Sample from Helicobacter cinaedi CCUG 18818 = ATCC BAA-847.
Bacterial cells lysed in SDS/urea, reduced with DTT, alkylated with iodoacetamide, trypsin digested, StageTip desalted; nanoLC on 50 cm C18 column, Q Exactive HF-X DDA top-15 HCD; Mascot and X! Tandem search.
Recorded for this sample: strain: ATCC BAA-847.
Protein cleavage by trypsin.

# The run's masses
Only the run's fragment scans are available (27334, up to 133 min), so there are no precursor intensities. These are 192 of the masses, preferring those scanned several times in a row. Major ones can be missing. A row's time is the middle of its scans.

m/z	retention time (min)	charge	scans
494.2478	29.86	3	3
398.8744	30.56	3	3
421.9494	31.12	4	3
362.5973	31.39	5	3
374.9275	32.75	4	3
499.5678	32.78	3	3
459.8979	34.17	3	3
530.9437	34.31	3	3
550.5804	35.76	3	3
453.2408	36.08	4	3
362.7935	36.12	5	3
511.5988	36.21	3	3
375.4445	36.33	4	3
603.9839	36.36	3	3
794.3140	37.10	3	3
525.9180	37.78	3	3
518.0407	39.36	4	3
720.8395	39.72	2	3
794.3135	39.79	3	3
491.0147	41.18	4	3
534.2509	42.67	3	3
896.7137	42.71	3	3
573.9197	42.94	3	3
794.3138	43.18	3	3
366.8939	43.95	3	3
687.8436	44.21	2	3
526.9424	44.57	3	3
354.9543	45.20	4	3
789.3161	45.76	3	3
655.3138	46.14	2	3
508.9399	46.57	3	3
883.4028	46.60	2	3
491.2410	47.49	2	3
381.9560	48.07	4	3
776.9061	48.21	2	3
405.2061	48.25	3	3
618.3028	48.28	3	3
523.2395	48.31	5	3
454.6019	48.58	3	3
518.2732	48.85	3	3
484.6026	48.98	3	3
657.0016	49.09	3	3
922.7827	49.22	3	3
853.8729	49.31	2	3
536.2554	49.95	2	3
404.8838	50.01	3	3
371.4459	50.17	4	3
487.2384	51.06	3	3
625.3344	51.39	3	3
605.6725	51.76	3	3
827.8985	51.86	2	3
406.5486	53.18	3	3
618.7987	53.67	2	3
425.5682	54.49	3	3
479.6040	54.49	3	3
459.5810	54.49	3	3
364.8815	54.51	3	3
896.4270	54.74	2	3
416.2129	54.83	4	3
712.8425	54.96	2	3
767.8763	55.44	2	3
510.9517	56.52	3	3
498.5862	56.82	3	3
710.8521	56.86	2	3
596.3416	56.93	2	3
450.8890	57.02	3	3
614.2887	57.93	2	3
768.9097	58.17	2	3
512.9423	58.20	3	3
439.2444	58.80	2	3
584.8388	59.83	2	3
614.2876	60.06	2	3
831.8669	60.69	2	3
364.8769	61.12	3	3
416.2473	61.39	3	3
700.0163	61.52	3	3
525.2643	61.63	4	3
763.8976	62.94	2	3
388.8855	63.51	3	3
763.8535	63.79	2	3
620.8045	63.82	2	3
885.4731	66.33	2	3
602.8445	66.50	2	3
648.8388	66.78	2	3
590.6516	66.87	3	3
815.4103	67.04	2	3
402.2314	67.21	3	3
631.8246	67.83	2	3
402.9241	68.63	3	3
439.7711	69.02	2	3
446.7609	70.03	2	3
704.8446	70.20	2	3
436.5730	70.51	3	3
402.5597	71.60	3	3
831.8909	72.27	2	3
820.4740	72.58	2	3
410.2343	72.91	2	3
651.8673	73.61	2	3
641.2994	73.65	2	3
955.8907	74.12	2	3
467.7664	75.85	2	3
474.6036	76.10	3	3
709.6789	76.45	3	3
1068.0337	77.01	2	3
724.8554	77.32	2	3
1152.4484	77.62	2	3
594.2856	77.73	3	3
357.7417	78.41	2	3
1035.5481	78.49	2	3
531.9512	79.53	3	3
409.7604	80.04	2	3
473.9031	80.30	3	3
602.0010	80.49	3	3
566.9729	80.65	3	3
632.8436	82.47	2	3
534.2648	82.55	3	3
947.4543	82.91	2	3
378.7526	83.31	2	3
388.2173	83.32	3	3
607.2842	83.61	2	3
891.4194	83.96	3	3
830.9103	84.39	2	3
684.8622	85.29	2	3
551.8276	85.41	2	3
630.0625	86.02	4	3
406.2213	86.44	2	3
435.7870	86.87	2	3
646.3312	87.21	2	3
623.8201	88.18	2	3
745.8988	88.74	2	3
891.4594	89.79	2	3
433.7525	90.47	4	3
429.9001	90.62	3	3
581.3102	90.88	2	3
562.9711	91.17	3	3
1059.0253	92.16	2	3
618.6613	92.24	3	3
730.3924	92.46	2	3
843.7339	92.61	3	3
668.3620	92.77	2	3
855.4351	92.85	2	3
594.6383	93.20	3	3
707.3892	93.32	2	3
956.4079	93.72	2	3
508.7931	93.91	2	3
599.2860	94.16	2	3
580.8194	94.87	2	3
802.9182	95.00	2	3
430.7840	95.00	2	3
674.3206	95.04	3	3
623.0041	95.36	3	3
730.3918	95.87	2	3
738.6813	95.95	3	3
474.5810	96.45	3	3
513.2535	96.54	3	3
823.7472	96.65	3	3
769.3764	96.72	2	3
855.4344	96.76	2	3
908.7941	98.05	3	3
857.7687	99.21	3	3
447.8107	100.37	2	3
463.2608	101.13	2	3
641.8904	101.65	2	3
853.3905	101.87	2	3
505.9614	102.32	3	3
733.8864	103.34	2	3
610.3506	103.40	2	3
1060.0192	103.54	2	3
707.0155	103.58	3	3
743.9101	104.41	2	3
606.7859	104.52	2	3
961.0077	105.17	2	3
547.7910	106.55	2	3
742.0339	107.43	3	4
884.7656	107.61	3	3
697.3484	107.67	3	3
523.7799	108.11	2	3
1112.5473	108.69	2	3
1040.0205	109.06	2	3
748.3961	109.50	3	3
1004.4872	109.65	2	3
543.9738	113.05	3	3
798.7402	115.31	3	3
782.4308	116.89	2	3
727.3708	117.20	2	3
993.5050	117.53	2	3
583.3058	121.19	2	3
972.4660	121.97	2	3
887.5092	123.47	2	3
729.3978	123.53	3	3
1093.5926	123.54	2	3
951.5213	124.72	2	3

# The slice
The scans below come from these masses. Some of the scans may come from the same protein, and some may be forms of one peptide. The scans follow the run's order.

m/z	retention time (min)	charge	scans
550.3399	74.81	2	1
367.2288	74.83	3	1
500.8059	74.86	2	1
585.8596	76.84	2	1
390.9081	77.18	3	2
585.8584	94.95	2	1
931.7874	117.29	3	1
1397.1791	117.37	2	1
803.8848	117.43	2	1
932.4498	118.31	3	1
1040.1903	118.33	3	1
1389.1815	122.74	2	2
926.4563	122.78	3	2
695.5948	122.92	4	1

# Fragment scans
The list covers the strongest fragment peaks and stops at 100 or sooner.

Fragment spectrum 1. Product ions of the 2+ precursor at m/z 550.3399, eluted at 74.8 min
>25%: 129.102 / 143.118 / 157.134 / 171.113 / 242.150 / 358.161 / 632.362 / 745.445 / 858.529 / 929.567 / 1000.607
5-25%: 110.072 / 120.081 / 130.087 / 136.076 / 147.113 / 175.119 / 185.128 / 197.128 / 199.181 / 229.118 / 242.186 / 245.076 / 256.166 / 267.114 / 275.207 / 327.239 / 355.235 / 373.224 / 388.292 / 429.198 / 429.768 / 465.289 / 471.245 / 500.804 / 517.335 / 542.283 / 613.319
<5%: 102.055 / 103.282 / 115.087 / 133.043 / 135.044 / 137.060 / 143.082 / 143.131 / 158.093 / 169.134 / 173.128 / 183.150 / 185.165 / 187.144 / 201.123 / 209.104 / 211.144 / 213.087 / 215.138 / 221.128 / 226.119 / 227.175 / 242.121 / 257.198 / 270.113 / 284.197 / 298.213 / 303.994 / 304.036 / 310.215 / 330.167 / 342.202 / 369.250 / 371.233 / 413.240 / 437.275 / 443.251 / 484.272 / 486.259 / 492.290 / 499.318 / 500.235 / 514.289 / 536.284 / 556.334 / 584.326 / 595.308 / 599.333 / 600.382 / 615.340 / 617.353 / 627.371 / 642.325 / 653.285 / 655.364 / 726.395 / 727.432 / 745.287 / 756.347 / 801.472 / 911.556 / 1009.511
Rank 1: VAAIIDELKK
How sure: 99%
Next best: none
From: Chaperonin GroEL (groEL, A0AAI8QI73)
Fragment assignments: [(147.113, "y1"), (275.207, "y2"), (388.292, "y3"), (517.335, "y4"), (632.362, "y5"), (745.445, "y6"), (373.224, "y6++"), (858.529, "y7"), (429.768, "y7++"), (929.567, "y8"), (465.289, "y8++"), (1000.607, "y9"), (500.804, "y9++"), (171.113, "b2"), (242.150, "b3"), (355.235, "b4"), (129.102, "y1-H2O"), (130.087, "y1-NH3"), (257.198, "y2-H2O"), (615.340, "y5-NH3"), (727.432, "y6-H2O"), (911.556, "y8-H2O"), (492.290, "y9-NH3++"), (143.118, "a2"), (327.239, "a4"), (115.087, "internal AA-CO"), (143.082, "internal AA"), (157.134, "internal AI-CO"), (185.128, "internal AI"), (199.181, "internal II-CO"), (201.123, "internal ID-CO"), (227.175, "internal II"), (229.118, "internal ID"), (242.186, "internal LK"), (245.076, "internal DE"), (256.166, "internal AAI"), (298.213, "internal AII"), (342.202, "internal IID"), (358.161, "internal IDE"), (369.250, "internal AAII"), (413.240, "internal AIID"), (471.245, "internal IIDE"), (486.259, "internal DELK"), (102.055, "immonium E")]

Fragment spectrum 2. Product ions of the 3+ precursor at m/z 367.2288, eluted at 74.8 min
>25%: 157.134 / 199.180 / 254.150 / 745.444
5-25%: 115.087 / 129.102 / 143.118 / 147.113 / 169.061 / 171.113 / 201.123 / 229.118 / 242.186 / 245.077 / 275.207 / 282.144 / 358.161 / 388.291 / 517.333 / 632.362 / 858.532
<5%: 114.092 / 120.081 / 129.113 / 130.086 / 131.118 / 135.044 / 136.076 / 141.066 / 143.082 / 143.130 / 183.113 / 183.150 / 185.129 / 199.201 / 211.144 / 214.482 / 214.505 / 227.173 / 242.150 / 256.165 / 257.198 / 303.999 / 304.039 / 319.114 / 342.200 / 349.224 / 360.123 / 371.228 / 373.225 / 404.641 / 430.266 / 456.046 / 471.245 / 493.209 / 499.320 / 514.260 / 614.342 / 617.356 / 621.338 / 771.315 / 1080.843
Same neutral mass as scan 1, at another charge and at about the same time. Recurring here: scan 1's y1, y2, y3, y4, y5, y6, y6++ and y7.
Rank 1: VAAIIDELKK
How sure: 99%
Next best: none
From: Chaperonin GroEL (groEL, A0AAI8QI73)
Fragment assignments: [(147.113, "y1"), (275.207, "y2"), (388.291, "y3"), (517.333, "y4"), (632.362, "y5"), (745.444, "y6"), (373.225, "y6++"), (858.532, "y7"), (171.113, "b2"), (242.150, "b3"), (129.102, "y1-H2O"), (130.086, "y1-NH3"), (257.198, "y2-H2O"), (499.320, "y4-H2O"), (614.342, "y5-H2O"), (143.118, "a2"), (256.165, "internal AAI"), (342.200, "internal IID"), (358.161, "internal IDE"), (371.228, "internal ELK"), (471.245, "internal IIDE")]

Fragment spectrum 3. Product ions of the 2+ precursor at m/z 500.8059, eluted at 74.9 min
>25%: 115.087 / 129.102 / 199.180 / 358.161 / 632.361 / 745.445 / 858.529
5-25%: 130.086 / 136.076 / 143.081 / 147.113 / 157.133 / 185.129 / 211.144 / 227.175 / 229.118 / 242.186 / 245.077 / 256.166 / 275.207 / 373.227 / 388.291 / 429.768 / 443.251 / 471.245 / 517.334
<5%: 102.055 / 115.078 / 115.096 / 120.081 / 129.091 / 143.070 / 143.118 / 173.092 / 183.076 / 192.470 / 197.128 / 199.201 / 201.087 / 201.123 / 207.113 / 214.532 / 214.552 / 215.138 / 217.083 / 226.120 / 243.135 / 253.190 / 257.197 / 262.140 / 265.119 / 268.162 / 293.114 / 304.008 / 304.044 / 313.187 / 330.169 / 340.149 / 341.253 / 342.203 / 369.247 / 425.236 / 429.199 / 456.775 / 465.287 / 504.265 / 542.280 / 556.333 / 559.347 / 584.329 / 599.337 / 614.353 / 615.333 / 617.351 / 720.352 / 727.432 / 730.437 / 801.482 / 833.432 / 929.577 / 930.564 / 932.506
Compared with scan 2, the neutral mass is about 99.07 Da lighter. The peaks in common include scan 2's y1, y2, y3, y4, y5, y6, y6++ and y7. Shifted by that mass: that scan's b3 to 143.081 (b2 here).
Rank 1: AAIIDELKK
How sure: 99%
Next best: none
From: Chaperonin GroEL (groEL, A0AAI8QI73)
Fragment assignments: [(147.113, "y1"), (275.207, "y2"), (388.291, "y3"), (517.334, "y4"), (632.361, "y5"), (745.445, "y6"), (373.227, "y6++"), (858.529, "y7"), (429.768, "y7++"), (465.287, "y8++"), (143.081, "b2"), (256.166, "b3"), (369.247, "b4"), (129.102, "y1-H2O"), (130.086, "y1-NH3"), (257.197, "y2-H2O"), (614.353, "y5-H2O"), (615.333, "y5-NH3"), (727.432, "y6-H2O"), (456.775, "y8-NH3++"), (115.087, "a2"), (341.253, "a4"), (157.133, "internal AI-CO"), (185.129, "internal AI"), (199.180, "internal II-CO"), (201.123, "internal ID-CO"), (215.138, "internal EL-CO"), (217.083, "internal DE-CO"), (227.175, "internal II"), (229.118, "internal ID"), (242.186, "internal LK"), (243.135, "internal EL"), (245.077, "internal DE"), (340.149, "internal IDE-H2O"), (342.203, "internal IID"), (358.161, "internal IDE"), (471.245, "internal IIDE"), (102.055, "immonium E")]

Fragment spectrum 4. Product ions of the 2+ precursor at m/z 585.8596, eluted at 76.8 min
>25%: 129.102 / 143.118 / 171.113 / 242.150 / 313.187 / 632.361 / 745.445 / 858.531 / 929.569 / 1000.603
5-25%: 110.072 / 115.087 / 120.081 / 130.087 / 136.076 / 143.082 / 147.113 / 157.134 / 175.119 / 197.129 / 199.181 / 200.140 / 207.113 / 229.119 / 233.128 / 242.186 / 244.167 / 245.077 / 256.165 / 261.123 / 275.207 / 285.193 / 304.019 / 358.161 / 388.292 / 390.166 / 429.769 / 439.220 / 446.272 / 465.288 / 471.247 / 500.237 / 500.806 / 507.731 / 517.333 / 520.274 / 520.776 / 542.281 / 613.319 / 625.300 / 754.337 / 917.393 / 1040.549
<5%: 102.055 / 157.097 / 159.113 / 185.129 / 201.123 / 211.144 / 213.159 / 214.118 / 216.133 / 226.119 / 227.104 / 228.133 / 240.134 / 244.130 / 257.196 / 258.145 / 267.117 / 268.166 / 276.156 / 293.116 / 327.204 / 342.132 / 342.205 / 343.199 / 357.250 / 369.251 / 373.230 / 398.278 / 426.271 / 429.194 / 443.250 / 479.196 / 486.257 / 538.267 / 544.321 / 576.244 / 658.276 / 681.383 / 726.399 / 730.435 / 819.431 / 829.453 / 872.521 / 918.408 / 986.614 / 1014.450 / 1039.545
Against scan 1, this peptide measures about 71.04 Da heavier. The peaks in common include scan 1's y6, y6++, y7, y7++, y8, y8++, y9 and y9++. Moved by the same mass: that scan's b2 to 242.150 (b3 here), b3 to 313.187 (b4 here), b4 to 426.271 (b5 here).
Rank 1: AVAAIIDELKK
How sure: 99%
Next best: none
From: Chaperonin GroEL (groEL, A0AAI8QI73)
Fragment assignments: [(147.113, "y1"), (275.207, "y2"), (388.292, "y3"), (517.333, "y4"), (632.361, "y5"), (745.445, "y6"), (373.230, "y6++"), (858.531, "y7"), (429.769, "y7++"), (929.569, "y8"), (465.288, "y8++"), (1000.603, "y9"), (500.806, "y9++"), (171.113, "b2"), (242.150, "b3"), (313.187, "b4"), (426.271, "b5"), (129.102, "y1-H2O"), (130.087, "y1-NH3"), (257.196, "y2-H2O"), (143.118, "a2"), (285.193, "a4"), (398.278, "a5"), (115.087, "internal AA-CO"), (143.082, "internal AA"), (157.134, "internal AI-CO"), (185.129, "internal AI"), (201.123, "internal ID-CO"), (229.119, "internal ID"), (242.186, "internal LK"), (245.077, "internal DE"), (256.165, "internal AAI"), (342.205, "internal IID"), (358.161, "internal IDE"), (369.251, "internal AAII"), (471.247, "internal IIDE"), (486.257, "internal DELK"), (102.055, "immonium E")]

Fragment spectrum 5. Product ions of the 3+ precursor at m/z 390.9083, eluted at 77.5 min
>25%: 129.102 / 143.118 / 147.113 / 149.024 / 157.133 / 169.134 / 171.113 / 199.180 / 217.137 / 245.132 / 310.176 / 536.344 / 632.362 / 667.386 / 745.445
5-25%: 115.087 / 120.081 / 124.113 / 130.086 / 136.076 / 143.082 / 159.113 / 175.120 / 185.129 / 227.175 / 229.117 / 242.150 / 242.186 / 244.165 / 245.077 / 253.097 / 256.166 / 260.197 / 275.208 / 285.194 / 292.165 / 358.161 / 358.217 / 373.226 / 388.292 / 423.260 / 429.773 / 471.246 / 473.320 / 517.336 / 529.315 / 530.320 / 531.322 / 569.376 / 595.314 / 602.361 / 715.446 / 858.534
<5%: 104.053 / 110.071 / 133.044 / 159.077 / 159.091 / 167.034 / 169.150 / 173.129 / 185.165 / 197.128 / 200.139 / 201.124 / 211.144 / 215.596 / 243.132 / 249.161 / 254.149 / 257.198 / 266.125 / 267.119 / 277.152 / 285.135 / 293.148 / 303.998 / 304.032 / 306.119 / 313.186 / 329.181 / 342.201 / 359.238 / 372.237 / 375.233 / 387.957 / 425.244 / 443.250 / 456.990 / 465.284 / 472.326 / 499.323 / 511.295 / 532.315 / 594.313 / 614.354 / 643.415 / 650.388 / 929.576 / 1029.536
The same neutral mass as scan 4, at another charge. The peaks in common include scan 4's y4, y5, y6, y6++, y7, y7++, y8 and y8++.
Rank 1: AVAAIIDELKK
How sure: 99%
Next best: none
From: Chaperonin GroEL (groEL, A0AAI8QI73)
Fragment assignments: [(147.113, "y1"), (275.208, "y2"), (388.292, "y3"), (517.336, "y4"), (632.362, "y5"), (745.445, "y6"), (373.226, "y6++"), (858.534, "y7"), (429.773, "y7++"), (929.576, "y8"), (465.284, "y8++"), (171.113, "b2"), (242.150, "b3"), (313.186, "b4"), (129.102, "y1-H2O"), (130.086, "y1-NH3"), (257.198, "y2-H2O"), (499.323, "y4-H2O"), (614.354, "y5-H2O"), (143.118, "a2"), (285.194, "a4"), (256.166, "internal AAI"), (342.201, "internal IID"), (358.161, "internal IDE"), (471.246, "internal IIDE")]

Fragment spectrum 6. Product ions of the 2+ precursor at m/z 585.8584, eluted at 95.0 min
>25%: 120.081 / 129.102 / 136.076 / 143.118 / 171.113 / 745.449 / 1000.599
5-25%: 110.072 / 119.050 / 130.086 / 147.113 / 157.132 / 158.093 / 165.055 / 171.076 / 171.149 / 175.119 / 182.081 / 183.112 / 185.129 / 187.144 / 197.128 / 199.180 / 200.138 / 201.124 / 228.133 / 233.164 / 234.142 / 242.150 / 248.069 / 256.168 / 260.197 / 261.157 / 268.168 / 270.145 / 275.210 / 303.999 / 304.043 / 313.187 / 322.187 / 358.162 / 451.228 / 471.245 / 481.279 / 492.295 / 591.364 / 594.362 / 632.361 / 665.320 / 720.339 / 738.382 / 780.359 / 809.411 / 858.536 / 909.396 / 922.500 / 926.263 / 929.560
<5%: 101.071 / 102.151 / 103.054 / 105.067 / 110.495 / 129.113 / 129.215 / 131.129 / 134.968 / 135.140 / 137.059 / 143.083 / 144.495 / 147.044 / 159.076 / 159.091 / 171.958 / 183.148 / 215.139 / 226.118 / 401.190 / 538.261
Same neutral mass as scan 5, in a different charge state, but 17 min later. Shared peaks include that scan's b3, b4, y1, y2, y5, y6, y7 and y8.
Rank 1: AVAAIIDELKK
How sure: 99%
Next best: none
From: Chaperonin GroEL (groEL, A0AAI8QI73)
Fragment assignments: [(147.113, "y1"), (275.210, "y2"), (632.361, "y5"), (745.449, "y6"), (858.536, "y7"), (929.560, "y8"), (1000.599, "y9"), (171.113, "b2"), (242.150, "b3"), (313.187, "b4"), (129.102, "y1-H2O"), (130.086, "y1-NH3"), (492.295, "y9-NH3++"), (143.118, "a2"), (256.168, "internal AAI"), (358.162, "internal IDE"), (471.245, "internal IIDE")]

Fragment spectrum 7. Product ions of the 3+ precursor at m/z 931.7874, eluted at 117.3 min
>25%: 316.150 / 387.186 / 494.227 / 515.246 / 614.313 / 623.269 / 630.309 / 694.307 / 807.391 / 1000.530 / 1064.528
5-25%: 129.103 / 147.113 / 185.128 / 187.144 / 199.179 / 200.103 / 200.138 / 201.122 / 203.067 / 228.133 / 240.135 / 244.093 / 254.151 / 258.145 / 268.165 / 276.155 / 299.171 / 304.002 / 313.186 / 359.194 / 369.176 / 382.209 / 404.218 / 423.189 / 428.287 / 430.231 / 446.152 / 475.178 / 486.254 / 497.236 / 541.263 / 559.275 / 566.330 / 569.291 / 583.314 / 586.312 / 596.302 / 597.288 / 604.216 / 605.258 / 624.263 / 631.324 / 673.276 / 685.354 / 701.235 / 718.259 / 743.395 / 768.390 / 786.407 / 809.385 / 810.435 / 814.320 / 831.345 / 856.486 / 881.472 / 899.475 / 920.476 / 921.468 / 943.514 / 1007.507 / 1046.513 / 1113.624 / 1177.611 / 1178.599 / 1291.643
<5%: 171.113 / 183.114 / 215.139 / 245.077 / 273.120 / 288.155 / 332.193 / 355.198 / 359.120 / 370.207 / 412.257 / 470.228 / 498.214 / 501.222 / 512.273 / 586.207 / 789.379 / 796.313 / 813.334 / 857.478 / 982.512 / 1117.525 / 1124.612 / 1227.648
Rank 1: SDIAQVATISANSDENIGSLIAEAM[Oxidation]EK
How sure: 99%
Next best: none
From: Chaperonin GroEL (groEL, A0AAI8QI73)
Fragment assignments: [(147.113, "y1"), (276.155, "y2"), (423.189, "y3"), (494.227, "y4"), (623.269, "y5"), (694.307, "y6"), (807.391, "y7"), (920.476, "y8"), (1007.507, "y9"), (1064.528, "y10"), (1177.611, "y11"), (1291.643, "y12"), (203.067, "b2"), (316.150, "b3"), (387.186, "b4"), (515.246, "b5"), (614.313, "b6"), (685.354, "b7"), (899.475, "b9"), (129.103, "y1-H2O"), (258.145, "y2-H2O"), (430.231, "y4-CH4SO"), (559.275, "y5-CH4SO"), (605.258, "y5-H2O"), (630.309, "y6-CH4SO"), (743.395, "y7-CH4SO"), (789.379, "y7-H2O"), (943.514, "y9-CH4SO"), (1000.530, "y10-CH4SO"), (1046.513, "y10-H2O"), (369.176, "b4-H2O"), (497.236, "b5-H2O"), (498.214, "b5-NH3"), (596.302, "b6-H2O"), (597.288, "b6-NH3"), (768.390, "b8-H2O"), (881.472, "b9-H2O"), (288.155, "a3"), (359.194, "a4"), (171.113, "internal VA"), (183.114, "internal IS-H2O"), (185.128, "internal IA"), (187.144, "internal TI-CO"), (200.103, "internal AQ"), (200.138, "internal QV-CO"), (201.122, "internal IS"), (215.139, "internal TI"), (228.133, "internal QV"), (244.093, "internal EN"), (245.077, "internal DE"), (273.120, "internal SAN"), (299.171, "internal AQV"), (313.186, "internal IAQ"), (359.120, "internal DEN"), (370.207, "internal AQVA"), (412.257, "internal IAQV"), (446.152, "internal NSDE")]

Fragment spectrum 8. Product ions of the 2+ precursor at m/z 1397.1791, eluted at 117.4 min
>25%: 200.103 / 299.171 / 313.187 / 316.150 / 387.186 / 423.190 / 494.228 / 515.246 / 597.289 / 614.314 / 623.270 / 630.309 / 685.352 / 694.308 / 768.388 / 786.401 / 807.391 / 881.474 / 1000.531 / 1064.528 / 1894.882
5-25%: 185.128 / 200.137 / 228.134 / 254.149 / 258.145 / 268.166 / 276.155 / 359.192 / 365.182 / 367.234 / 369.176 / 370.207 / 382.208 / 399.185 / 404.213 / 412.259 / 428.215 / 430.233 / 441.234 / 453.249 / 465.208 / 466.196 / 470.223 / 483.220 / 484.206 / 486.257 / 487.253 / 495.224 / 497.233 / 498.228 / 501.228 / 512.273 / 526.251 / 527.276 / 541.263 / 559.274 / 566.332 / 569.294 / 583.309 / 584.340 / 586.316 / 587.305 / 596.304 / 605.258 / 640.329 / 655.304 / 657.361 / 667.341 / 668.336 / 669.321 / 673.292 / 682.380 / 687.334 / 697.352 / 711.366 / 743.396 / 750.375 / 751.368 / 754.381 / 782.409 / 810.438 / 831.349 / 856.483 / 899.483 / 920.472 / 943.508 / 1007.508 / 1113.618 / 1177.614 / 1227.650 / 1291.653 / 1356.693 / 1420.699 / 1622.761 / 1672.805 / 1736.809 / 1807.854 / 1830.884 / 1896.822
Same neutral mass as scan 7, at another charge and at about the same time. Shared peaks include scan 7's y5, y6, y7, y8, y9, y10, y11 and y12.
Rank 1: SDIAQVATISANSDENIGSLIAEAM[Oxidation]EK
How sure: 99%
Next best: none
From: Chaperonin GroEL (groEL, A0AAI8QI73)
Fragment assignments: [(276.155, "y2"), (423.190, "y3"), (494.228, "y4"), (623.270, "y5"), (694.308, "y6"), (807.391, "y7"), (920.472, "y8"), (1007.508, "y9"), (1064.528, "y10"), (1177.614, "y11"), (1291.653, "y12"), (1420.699, "y13"), (1622.761, "y15"), (1736.809, "y16"), (1894.882, "y18"), (316.150, "b3"), (387.186, "b4"), (515.246, "b5"), (614.314, "b6"), (685.352, "b7"), (786.401, "b8"), (899.483, "b9"), (258.145, "y2-H2O"), (430.233, "y4-CH4SO"), (559.274, "y5-CH4SO"), (605.258, "y5-H2O"), (630.309, "y6-CH4SO"), (743.396, "y7-CH4SO"), (856.483, "y8-CH4SO"), (943.508, "y9-CH4SO"), (1000.531, "y10-CH4SO"), (1113.618, "y11-CH4SO"), (1227.650, "y12-CH4SO"), (1356.693, "y13-CH4SO"), (1672.805, "y16-CH4SO"), (369.176, "b4-H2O"), (497.233, "b5-H2O"), (596.304, "b6-H2O"), (597.289, "b6-NH3"), (667.341, "b7-H2O"), (768.388, "b8-H2O"), (881.474, "b9-H2O"), (359.192, "a4"), (487.253, "a5"), (586.316, "a6"), (657.361, "a7"), (185.128, "internal IA"), (200.103, "internal AQ"), (200.137, "internal QV-CO"), (228.134, "internal QV"), (299.171, "internal AQV"), (313.187, "internal IAQ"), (370.207, "internal AQVA"), (412.259, "internal IAQV"), (428.215, "internal DIAQ")]

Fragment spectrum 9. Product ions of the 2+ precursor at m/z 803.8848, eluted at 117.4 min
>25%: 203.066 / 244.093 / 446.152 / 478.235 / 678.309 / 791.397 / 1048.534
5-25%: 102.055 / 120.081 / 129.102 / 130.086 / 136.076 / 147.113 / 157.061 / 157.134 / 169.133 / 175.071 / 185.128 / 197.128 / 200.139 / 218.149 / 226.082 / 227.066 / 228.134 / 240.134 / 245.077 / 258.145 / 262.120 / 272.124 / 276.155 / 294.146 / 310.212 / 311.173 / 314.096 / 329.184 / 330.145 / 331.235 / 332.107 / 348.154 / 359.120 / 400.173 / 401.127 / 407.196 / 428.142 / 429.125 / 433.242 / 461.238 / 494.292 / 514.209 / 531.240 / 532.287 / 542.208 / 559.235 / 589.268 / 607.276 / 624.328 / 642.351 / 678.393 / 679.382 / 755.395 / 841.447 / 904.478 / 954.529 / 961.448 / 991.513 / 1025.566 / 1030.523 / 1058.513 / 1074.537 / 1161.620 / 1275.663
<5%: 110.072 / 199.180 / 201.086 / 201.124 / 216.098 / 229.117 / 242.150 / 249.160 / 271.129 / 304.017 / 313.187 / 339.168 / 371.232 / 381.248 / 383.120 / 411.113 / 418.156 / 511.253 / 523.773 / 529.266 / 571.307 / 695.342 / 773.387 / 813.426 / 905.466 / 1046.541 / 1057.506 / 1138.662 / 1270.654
Compared with scan 7, this peptide measures about 1186.59 Da lighter. Recurring here: that scan's b2, y1 and y2.
Rank 1: SDENIGSLIAEAMEK
How sure: 99%
Next best: none
From: Chaperonin GroEL (groEL, A0AAI8QI73)
Fragment assignments: [(147.113, "y1"), (276.155, "y2"), (407.196, "y3"), (478.235, "y4"), (607.276, "y5"), (678.309, "y6"), (791.397, "y7"), (904.478, "y8"), (991.513, "y9"), (1048.534, "y10"), (1161.620, "y11"), (1275.663, "y12"), (203.066, "b2"), (332.107, "b3"), (446.152, "b4"), (559.235, "b5"), (129.102, "y1-H2O"), (130.086, "y1-NH3"), (258.145, "y2-H2O"), (589.268, "y5-H2O"), (773.387, "y7-H2O"), (1030.523, "y10-H2O"), (314.096, "b3-H2O"), (428.142, "b4-H2O"), (429.125, "b4-NH3"), (542.208, "b5-NH3"), (175.071, "a2"), (418.156, "a4"), (531.240, "a5"), (157.134, "internal IA-CO"), (185.128, "internal IA"), (200.139, "internal NI-CO"), (201.086, "internal AE"), (201.124, "internal SL"), (216.098, "internal EN-CO"), (226.082, "internal EN-H2O"), (227.066, "internal DE-H2O"), (228.134, "internal NI"), (244.093, "internal EN"), (245.077, "internal DE"), (272.124, "internal AEA"), (359.120, "internal DEN"), (371.232, "internal IGSL"), (102.055, "immonium E")]

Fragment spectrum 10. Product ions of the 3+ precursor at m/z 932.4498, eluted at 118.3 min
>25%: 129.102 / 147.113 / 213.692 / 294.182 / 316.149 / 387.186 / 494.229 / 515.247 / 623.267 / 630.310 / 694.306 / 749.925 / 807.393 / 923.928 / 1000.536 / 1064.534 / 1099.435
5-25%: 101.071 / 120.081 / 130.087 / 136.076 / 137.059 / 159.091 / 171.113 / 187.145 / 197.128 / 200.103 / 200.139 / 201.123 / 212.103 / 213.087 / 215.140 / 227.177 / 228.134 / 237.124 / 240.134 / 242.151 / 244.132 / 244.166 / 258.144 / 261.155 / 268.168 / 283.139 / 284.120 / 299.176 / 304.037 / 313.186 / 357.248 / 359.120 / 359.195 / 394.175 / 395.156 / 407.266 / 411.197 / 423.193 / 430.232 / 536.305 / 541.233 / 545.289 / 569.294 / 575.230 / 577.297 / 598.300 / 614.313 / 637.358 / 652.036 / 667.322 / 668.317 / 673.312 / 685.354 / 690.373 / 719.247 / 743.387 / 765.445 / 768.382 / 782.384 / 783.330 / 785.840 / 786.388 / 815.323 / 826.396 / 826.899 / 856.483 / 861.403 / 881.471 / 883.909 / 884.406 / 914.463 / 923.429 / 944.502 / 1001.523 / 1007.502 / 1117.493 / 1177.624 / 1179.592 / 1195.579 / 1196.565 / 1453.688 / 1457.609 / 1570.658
Rank 1: SDIAQVATISAN[Deamidated]SDENIGSLIAEAM[Oxidation]EK at M+1
How sure: 65%
Next best: SDIAQVATISANSDEN[Deamidated]IGSLIAEAM[Oxidation]EK at M+1 (confidence 25%)
From: Chaperonin GroEL (groEL, A0AAI8QI73)
Fragment assignments (best match): [(147.113, "y1"), (423.193, "y3"), (212.103, "y3++"), (494.229, "y4"), (623.267, "y5"), (694.306, "y6"), (807.393, "y7"), (1007.502, "y9"), (1064.534, "y10"), (1177.624, "y11"), (316.149, "b3"), (387.186, "b4"), (515.247, "b5"), (614.313, "b6"), (685.354, "b7"), (786.388, "b8"), (129.102, "y1-H2O"), (130.087, "y1-NH3"), (258.144, "y2-H2O"), (430.232, "y4-CH4SO"), (630.310, "y6-CH4SO"), (856.483, "y8-CH4SO"), (1000.536, "y10-CH4SO"), (1195.579, "y23-H2O++"), (668.317, "b7-NH3"), (768.382, "b8-H2O"), (881.471, "b9-H2O"), (359.195, "a4"), (313.186, "internal IAQ"), (359.120, "internal DEN"), (101.071, "immonium Q")]

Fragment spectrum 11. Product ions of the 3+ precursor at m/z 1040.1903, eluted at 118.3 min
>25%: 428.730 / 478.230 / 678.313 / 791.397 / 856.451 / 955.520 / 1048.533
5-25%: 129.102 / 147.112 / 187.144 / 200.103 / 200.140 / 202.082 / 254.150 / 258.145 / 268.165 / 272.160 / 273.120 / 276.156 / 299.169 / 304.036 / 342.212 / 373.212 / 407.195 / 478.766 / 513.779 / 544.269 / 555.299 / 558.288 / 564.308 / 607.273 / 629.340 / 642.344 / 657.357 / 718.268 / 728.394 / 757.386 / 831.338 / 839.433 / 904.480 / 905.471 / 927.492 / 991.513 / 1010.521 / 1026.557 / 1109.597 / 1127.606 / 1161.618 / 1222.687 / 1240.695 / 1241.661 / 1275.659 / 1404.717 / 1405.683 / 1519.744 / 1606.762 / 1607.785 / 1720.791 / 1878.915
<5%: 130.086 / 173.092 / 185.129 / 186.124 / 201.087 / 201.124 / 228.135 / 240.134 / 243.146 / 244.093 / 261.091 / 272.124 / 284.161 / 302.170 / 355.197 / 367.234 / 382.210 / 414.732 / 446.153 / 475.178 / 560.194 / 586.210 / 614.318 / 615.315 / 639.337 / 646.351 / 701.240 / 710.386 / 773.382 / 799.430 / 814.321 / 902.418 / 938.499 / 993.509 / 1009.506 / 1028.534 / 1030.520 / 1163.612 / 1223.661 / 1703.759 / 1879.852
Relative to scan 9, this peptide measures about 1511.79 Da heavier. Shared peaks include that scan's y5, y6, y7, y8, y9, y10, y11 and y12.
Rank 1: VGGKSDIAQVATISANSDENIGSLIAEAMEK
How sure: 99%
Next best: none
From: Chaperonin GroEL (groEL, A0AAI8QI73)
Fragment assignments: [(147.112, "y1"), (276.156, "y2"), (407.195, "y3"), (478.230, "y4"), (607.273, "y5"), (678.313, "y6"), (791.397, "y7"), (904.480, "y8"), (991.513, "y9"), (1048.533, "y10"), (1161.618, "y11"), (1275.659, "y12"), (1606.762, "y15"), (1720.791, "y16"), (342.212, "b4"), (544.269, "b6"), (657.357, "b7"), (728.394, "b8"), (856.451, "b9"), (428.730, "b9++"), (955.520, "b10"), (1026.557, "b11"), (513.779, "b11++"), (1127.606, "b12"), (564.308, "b12++"), (1240.695, "b13"), (130.086, "y1-NH3"), (258.145, "y2-H2O"), (773.382, "y7-H2O"), (1030.520, "y10-H2O"), (710.386, "b8-H2O"), (839.433, "b9-NH3"), (938.499, "b10-NH3"), (1109.597, "b12-H2O"), (555.299, "b12-H2O++"), (1222.687, "b13-H2O"), (1223.661, "b13-NH3"), (129.102, "a2"), (186.124, "a3"), (173.092, "internal AT"), (185.129, "internal IA"), (200.103, "internal AQ"), (200.140, "internal QV-CO"), (201.087, "internal AE"), (201.124, "internal IS"), (202.082, "internal NS"), (228.135, "internal QV"), (243.146, "internal GGK"), (244.093, "internal EN"), (254.150, "internal VAT-H2O"), (261.091, "internal ME"), (272.124, "internal AEA"), (272.160, "internal VAT"), (273.120, "internal SAN"), (284.161, "internal TIS-H2O"), (299.169, "internal AQV"), (302.170, "internal TIS"), (446.153, "internal NSDE")]

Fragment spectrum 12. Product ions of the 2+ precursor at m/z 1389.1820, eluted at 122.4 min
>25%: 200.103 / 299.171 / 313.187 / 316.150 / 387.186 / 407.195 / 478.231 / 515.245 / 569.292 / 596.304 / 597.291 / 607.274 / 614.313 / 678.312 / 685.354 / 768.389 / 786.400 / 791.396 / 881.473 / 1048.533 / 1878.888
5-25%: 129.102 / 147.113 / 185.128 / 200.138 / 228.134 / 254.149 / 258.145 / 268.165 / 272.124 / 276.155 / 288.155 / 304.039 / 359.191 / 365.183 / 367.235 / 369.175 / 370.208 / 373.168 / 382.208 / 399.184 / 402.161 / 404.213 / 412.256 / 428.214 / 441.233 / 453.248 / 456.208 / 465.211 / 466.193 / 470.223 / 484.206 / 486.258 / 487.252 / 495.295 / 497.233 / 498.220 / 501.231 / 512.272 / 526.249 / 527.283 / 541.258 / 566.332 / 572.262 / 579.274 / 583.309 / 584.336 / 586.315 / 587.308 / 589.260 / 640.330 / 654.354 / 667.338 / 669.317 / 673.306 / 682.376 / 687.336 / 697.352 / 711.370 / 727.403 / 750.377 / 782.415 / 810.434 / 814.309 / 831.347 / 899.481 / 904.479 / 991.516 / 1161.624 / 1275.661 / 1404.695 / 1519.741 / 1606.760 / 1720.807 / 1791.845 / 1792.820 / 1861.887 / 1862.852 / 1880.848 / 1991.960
Relative to scan 7, the neutral mass is about 15.99 Da lighter. Shared peaks include scan 7's b3, b4, b5, b6, b7, b9, y1 and y2. Moved by the same mass: scan 7's y3 to 407.195, y4 to 478.231, y5 to 607.274, y6 to 678.312, y7 to 791.396.
Rank 1: SDIAQVATISANSDENIGSLIAEAMEK
How sure: 99%
Next best: none
From: Chaperonin GroEL (groEL, A0AAI8QI73)
Fragment assignments: [(147.113, "y1"), (276.155, "y2"), (407.195, "y3"), (478.231, "y4"), (607.274, "y5"), (678.312, "y6"), (791.396, "y7"), (904.479, "y8"), (991.516, "y9"), (1048.533, "y10"), (1161.624, "y11"), (1275.661, "y12"), (1404.695, "y13"), (1519.741, "y14"), (1606.760, "y15"), (1720.807, "y16"), (1791.845, "y17"), (1878.888, "y18"), (1991.960, "y19"), (316.150, "b3"), (387.186, "b4"), (515.245, "b5"), (614.313, "b6"), (685.354, "b7"), (786.400, "b8"), (899.481, "b9"), (129.102, "y1-H2O"), (258.145, "y2-H2O"), (589.260, "y5-H2O"), (369.175, "b4-H2O"), (497.233, "b5-H2O"), (498.220, "b5-NH3"), (596.304, "b6-H2O"), (597.291, "b6-NH3"), (667.338, "b7-H2O"), (768.389, "b8-H2O"), (881.473, "b9-H2O"), (288.155, "a3"), (359.191, "a4"), (487.252, "a5"), (586.315, "a6"), (185.128, "internal IA"), (200.103, "internal AQ"), (200.138, "internal QV-CO"), (228.134, "internal QV"), (272.124, "internal AEA"), (299.171, "internal AQV"), (313.187, "internal IAQ"), (370.208, "internal AQVA"), (412.256, "internal IAQV"), (428.214, "internal DIAQ")]

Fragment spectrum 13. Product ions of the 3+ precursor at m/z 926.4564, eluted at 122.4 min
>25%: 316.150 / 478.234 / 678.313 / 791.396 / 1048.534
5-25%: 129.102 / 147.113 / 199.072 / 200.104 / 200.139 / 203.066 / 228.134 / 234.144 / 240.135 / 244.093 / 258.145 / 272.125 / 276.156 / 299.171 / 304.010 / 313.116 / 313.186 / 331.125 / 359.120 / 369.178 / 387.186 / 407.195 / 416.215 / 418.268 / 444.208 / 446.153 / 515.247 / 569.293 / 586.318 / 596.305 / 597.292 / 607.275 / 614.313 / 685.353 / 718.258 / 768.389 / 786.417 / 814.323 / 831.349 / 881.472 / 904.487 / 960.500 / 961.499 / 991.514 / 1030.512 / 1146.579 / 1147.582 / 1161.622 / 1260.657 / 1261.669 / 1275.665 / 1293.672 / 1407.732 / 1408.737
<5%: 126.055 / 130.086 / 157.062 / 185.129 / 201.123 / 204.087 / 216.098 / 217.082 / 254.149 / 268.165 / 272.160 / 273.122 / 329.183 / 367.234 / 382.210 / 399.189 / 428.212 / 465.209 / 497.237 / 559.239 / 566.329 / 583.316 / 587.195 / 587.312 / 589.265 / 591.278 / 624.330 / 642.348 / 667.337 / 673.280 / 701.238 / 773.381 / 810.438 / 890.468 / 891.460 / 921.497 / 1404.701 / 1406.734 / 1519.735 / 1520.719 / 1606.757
Same neutral mass as scan 12, in a different charge state and at about the same time. Recurring here: that scan's y8, y9, y10, y11, y12, y13, y14 and y15.
Rank 1: SDIAQVATISANSDENIGSLIAEAMEK
How sure: 99%
Next best: none
From: Chaperonin GroEL (groEL, A0AAI8QI73)
Fragment assignments: [(147.113, "y1"), (276.156, "y2"), (407.195, "y3"), (478.234, "y4"), (607.275, "y5"), (678.313, "y6"), (791.396, "y7"), (904.487, "y8"), (991.514, "y9"), (1048.534, "y10"), (1161.622, "y11"), (1275.665, "y12"), (1404.701, "y13"), (1519.735, "y14"), (1606.757, "y15"), (203.066, "b2"), (316.150, "b3"), (387.186, "b4"), (515.247, "b5"), (614.313, "b6"), (685.353, "b7"), (129.102, "y1-H2O"), (130.086, "y1-NH3"), (258.145, "y2-H2O"), (589.265, "y5-H2O"), (773.381, "y7-H2O"), (1030.512, "y10-H2O"), (369.178, "b4-H2O"), (497.237, "b5-H2O"), (596.305, "b6-H2O"), (597.292, "b6-NH3"), (667.337, "b7-H2O"), (768.389, "b8-H2O"), (881.472, "b9-H2O"), (586.318, "a6"), (185.129, "internal IA"), (200.104, "internal AQ"), (200.139, "internal QV-CO"), (201.123, "internal IS"), (216.098, "internal EN-CO"), (228.134, "internal QV"), (244.093, "internal EN"), (254.149, "internal VAT-H2O"), (272.125, "internal AEA"), (272.160, "internal VAT"), (273.122, "internal SAN"), (299.171, "internal AQV"), (313.186, "internal IAQ"), (359.120, "internal DEN"), (428.212, "internal DIAQ"), (446.153, "internal NSDE")]

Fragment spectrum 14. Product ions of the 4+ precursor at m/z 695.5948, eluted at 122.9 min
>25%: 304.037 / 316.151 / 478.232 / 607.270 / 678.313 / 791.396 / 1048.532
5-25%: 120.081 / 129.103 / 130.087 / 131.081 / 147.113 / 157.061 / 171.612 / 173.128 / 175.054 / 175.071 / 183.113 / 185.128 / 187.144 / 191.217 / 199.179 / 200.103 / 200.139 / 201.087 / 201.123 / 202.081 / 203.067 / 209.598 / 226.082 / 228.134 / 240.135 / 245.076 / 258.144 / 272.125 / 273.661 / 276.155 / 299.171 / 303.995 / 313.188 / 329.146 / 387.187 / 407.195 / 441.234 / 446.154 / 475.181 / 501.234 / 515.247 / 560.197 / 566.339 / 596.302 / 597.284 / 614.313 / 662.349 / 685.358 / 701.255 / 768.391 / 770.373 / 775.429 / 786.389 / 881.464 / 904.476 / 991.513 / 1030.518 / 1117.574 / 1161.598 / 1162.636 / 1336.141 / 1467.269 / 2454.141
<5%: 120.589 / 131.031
Rank 1: SDIAQVATISANSDENIGSLIAEAMEK at M+2
How sure: 98%
Next best: none
From: Chaperonin GroEL (groEL, A0AAI8QI73)
Fragment assignments: [(147.113, "y1"), (276.155, "y2"), (407.195, "y3"), (478.232, "y4"), (607.270, "y5"), (678.313, "y6"), (791.396, "y7"), (904.476, "y8"), (991.513, "y9"), (1048.532, "y10"), (203.067, "b2"), (316.151, "b3"), (387.187, "b4"), (515.247, "b5"), (614.313, "b6"), (685.358, "b7"), (786.389, "b8"), (129.103, "y1-H2O"), (130.087, "y1-NH3"), (258.144, "y2-H2O"), (1030.518, "y10-H2O"), (596.302, "b6-H2O"), (597.284, "b6-NH3"), (768.391, "b8-H2O"), (881.464, "b9-H2O"), (175.071, "a2"), (173.128, "internal IS-CO"), (183.113, "internal IS-H2O"), (185.128, "internal IA"), (200.103, "internal AQ"), (200.139, "internal QV-CO"), (201.087, "internal AE"), (201.123, "internal IS"), (202.081, "internal NS"), (228.134, "internal QV"), (245.076, "internal DE"), (272.125, "internal AEA"), (299.171, "internal AQV"), (313.188, "internal IAQ"), (446.154, "internal NSDE")]

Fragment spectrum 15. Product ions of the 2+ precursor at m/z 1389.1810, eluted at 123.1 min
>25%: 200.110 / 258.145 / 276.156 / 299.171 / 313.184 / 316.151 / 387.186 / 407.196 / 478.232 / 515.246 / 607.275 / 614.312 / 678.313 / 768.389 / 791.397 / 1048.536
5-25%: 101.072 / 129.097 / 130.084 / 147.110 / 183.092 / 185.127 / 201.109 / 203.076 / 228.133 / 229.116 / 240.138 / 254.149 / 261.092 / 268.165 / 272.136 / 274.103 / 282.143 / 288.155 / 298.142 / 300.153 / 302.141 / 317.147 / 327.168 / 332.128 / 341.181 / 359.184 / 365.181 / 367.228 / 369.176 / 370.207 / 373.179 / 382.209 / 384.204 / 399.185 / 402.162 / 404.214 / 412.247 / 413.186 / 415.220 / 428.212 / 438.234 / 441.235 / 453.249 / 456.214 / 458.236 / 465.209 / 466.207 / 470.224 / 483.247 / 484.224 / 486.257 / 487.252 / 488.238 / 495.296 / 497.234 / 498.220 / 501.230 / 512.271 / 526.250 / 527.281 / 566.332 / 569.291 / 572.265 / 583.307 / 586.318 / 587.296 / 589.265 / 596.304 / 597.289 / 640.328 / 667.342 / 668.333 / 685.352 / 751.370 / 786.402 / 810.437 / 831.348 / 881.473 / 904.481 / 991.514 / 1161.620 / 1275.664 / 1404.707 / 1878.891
The same neutral mass as scan 13, at another charge. The peaks in common include that scan's y6, y7, y8, y9, y10, y11, y12 and y13.
Rank 1: SDIAQVATISANSDENIGSLIAEAMEK
How sure: 99%
Next best: none
From: Chaperonin GroEL (groEL, A0AAI8QI73)
Fragment assignments: [(147.110, "y1"), (276.156, "y2"), (407.196, "y3"), (478.232, "y4"), (607.275, "y5"), (678.313, "y6"), (791.397, "y7"), (904.481, "y8"), (991.514, "y9"), (1048.536, "y10"), (1161.620, "y11"), (1275.664, "y12"), (1404.707, "y13"), (1878.891, "y18"), (316.151, "b3"), (387.186, "b4"), (515.246, "b5"), (614.312, "b6"), (685.352, "b7"), (786.402, "b8"), (130.084, "y1-NH3"), (258.145, "y2-H2O"), (589.265, "y5-H2O"), (751.370, "y14-H2O++"), (298.142, "b3-H2O"), (369.176, "b4-H2O"), (497.234, "b5-H2O"), (498.220, "b5-NH3"), (596.304, "b6-H2O"), (597.289, "b6-NH3"), (667.342, "b7-H2O"), (768.389, "b8-H2O"), (881.473, "b9-H2O"), (288.155, "a3"), (487.252, "a5"), (586.318, "a6"), (185.127, "internal IA"), (228.133, "internal QV"), (229.116, "internal DI"), (261.092, "internal ME"), (299.171, "internal AQV"), (300.153, "internal DIA"), (332.128, "internal EAM"), (370.207, "internal AQVA"), (428.212, "internal DIAQ"), (101.072, "immonium Q")]

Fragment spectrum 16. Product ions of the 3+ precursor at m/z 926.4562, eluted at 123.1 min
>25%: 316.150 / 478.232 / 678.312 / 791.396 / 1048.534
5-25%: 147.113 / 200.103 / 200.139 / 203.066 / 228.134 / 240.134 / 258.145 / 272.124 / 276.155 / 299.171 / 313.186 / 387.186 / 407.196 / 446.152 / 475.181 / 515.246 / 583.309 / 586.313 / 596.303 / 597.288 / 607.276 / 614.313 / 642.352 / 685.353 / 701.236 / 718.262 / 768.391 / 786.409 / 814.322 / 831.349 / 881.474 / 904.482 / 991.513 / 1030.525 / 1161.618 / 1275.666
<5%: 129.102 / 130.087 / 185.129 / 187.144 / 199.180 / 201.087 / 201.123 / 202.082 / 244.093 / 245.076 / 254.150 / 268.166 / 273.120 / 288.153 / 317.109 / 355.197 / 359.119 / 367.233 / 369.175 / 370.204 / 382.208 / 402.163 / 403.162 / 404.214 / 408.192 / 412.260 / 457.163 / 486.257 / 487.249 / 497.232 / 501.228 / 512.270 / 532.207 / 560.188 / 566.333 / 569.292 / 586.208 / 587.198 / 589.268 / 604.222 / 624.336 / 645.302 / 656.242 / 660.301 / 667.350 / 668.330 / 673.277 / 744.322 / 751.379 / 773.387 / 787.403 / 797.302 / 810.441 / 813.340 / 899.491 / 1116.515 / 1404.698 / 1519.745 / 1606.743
The same precursor as scan 13. Recurring here: that scan's y6, y7, y8, y9, y10, y11, y12 and y13.
Rank 1: SDIAQVATISANSDENIGSLIAEAMEK
How sure: 99%
Next best: none
From: Chaperonin GroEL (groEL, A0AAI8QI73)
Fragment assignments: [(147.113, "y1"), (276.155, "y2"), (407.196, "y3"), (478.232, "y4"), (607.276, "y5"), (678.312, "y6"), (791.396, "y7"), (904.482, "y8"), (991.513, "y9"), (1048.534, "y10"), (1161.618, "y11"), (1275.666, "y12"), (1404.698, "y13"), (203.066, "b2"), (316.150, "b3"), (387.186, "b4"), (515.246, "b5"), (614.313, "b6"), (685.353, "b7"), (899.491, "b9"), (129.102, "y1-H2O"), (130.087, "y1-NH3"), (258.145, "y2-H2O"), (589.268, "y5-H2O"), (660.301, "y6-H2O"), (773.387, "y7-H2O"), (1030.525, "y10-H2O"), (369.175, "b4-H2O"), (497.232, "b5-H2O"), (596.303, "b6-H2O"), (597.288, "b6-NH3"), (668.330, "b7-NH3"), (768.391, "b8-H2O"), (881.474, "b9-H2O"), (288.153, "a3"), (487.249, "a5"), (185.129, "internal IA"), (200.103, "internal AQ"), (200.139, "internal QV-CO"), (201.087, "internal AE"), (201.123, "internal IS"), (202.082, "internal NS"), (228.134, "internal QV"), (244.093, "internal EN"), (245.076, "internal DE"), (272.124, "internal AEA"), (273.120, "internal SAN"), (299.171, "internal AQV"), (313.186, "internal IAQ"), (317.109, "internal NSD"), (359.119, "internal DEN"), (403.162, "internal AEAM"), (446.152, "internal NSDE")]

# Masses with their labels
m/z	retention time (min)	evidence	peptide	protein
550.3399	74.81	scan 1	VAAIIDELKK	groEL
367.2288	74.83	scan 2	VAAIIDELKK	groEL
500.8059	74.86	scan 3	AAIIDELKK	groEL
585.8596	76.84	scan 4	AVAAIIDELKK	groEL
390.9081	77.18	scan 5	AVAAIIDELKK	groEL
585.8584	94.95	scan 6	AVAAIIDELKK	groEL
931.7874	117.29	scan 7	SDIAQVATISANSDENIGSLIAEAM[Oxidation]EK	groEL
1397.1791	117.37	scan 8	SDIAQVATISANSDENIGSLIAEAM[Oxidation]EK	groEL
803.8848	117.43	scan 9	SDENIGSLIAEAMEK	groEL
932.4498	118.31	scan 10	SDIAQVATISAN[Deamidated]SDENIGSLIAEAM[Oxidation]EK at M+1 (uncertain)	groEL
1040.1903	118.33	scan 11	VGGKSDIAQVATISANSDENIGSLIAEAMEK	groEL
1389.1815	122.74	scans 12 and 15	SDIAQVATISANSDENIGSLIAEAMEK	groEL
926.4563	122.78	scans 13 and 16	SDIAQVATISANSDENIGSLIAEAMEK	groEL
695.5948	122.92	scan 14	SDIAQVATISANSDENIGSLIAEAMEK at M+2	groEL

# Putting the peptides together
- Scans 1, 2, 3, 4, 5, 6, 7, 8, 9, 10, 11, 12, 13, 14, 15 and 16: 6 peptides of Chaperonin GroEL (groEL, A0AAI8QI73). These scans cover residues 122-132 and 137-167 of its 547 residues.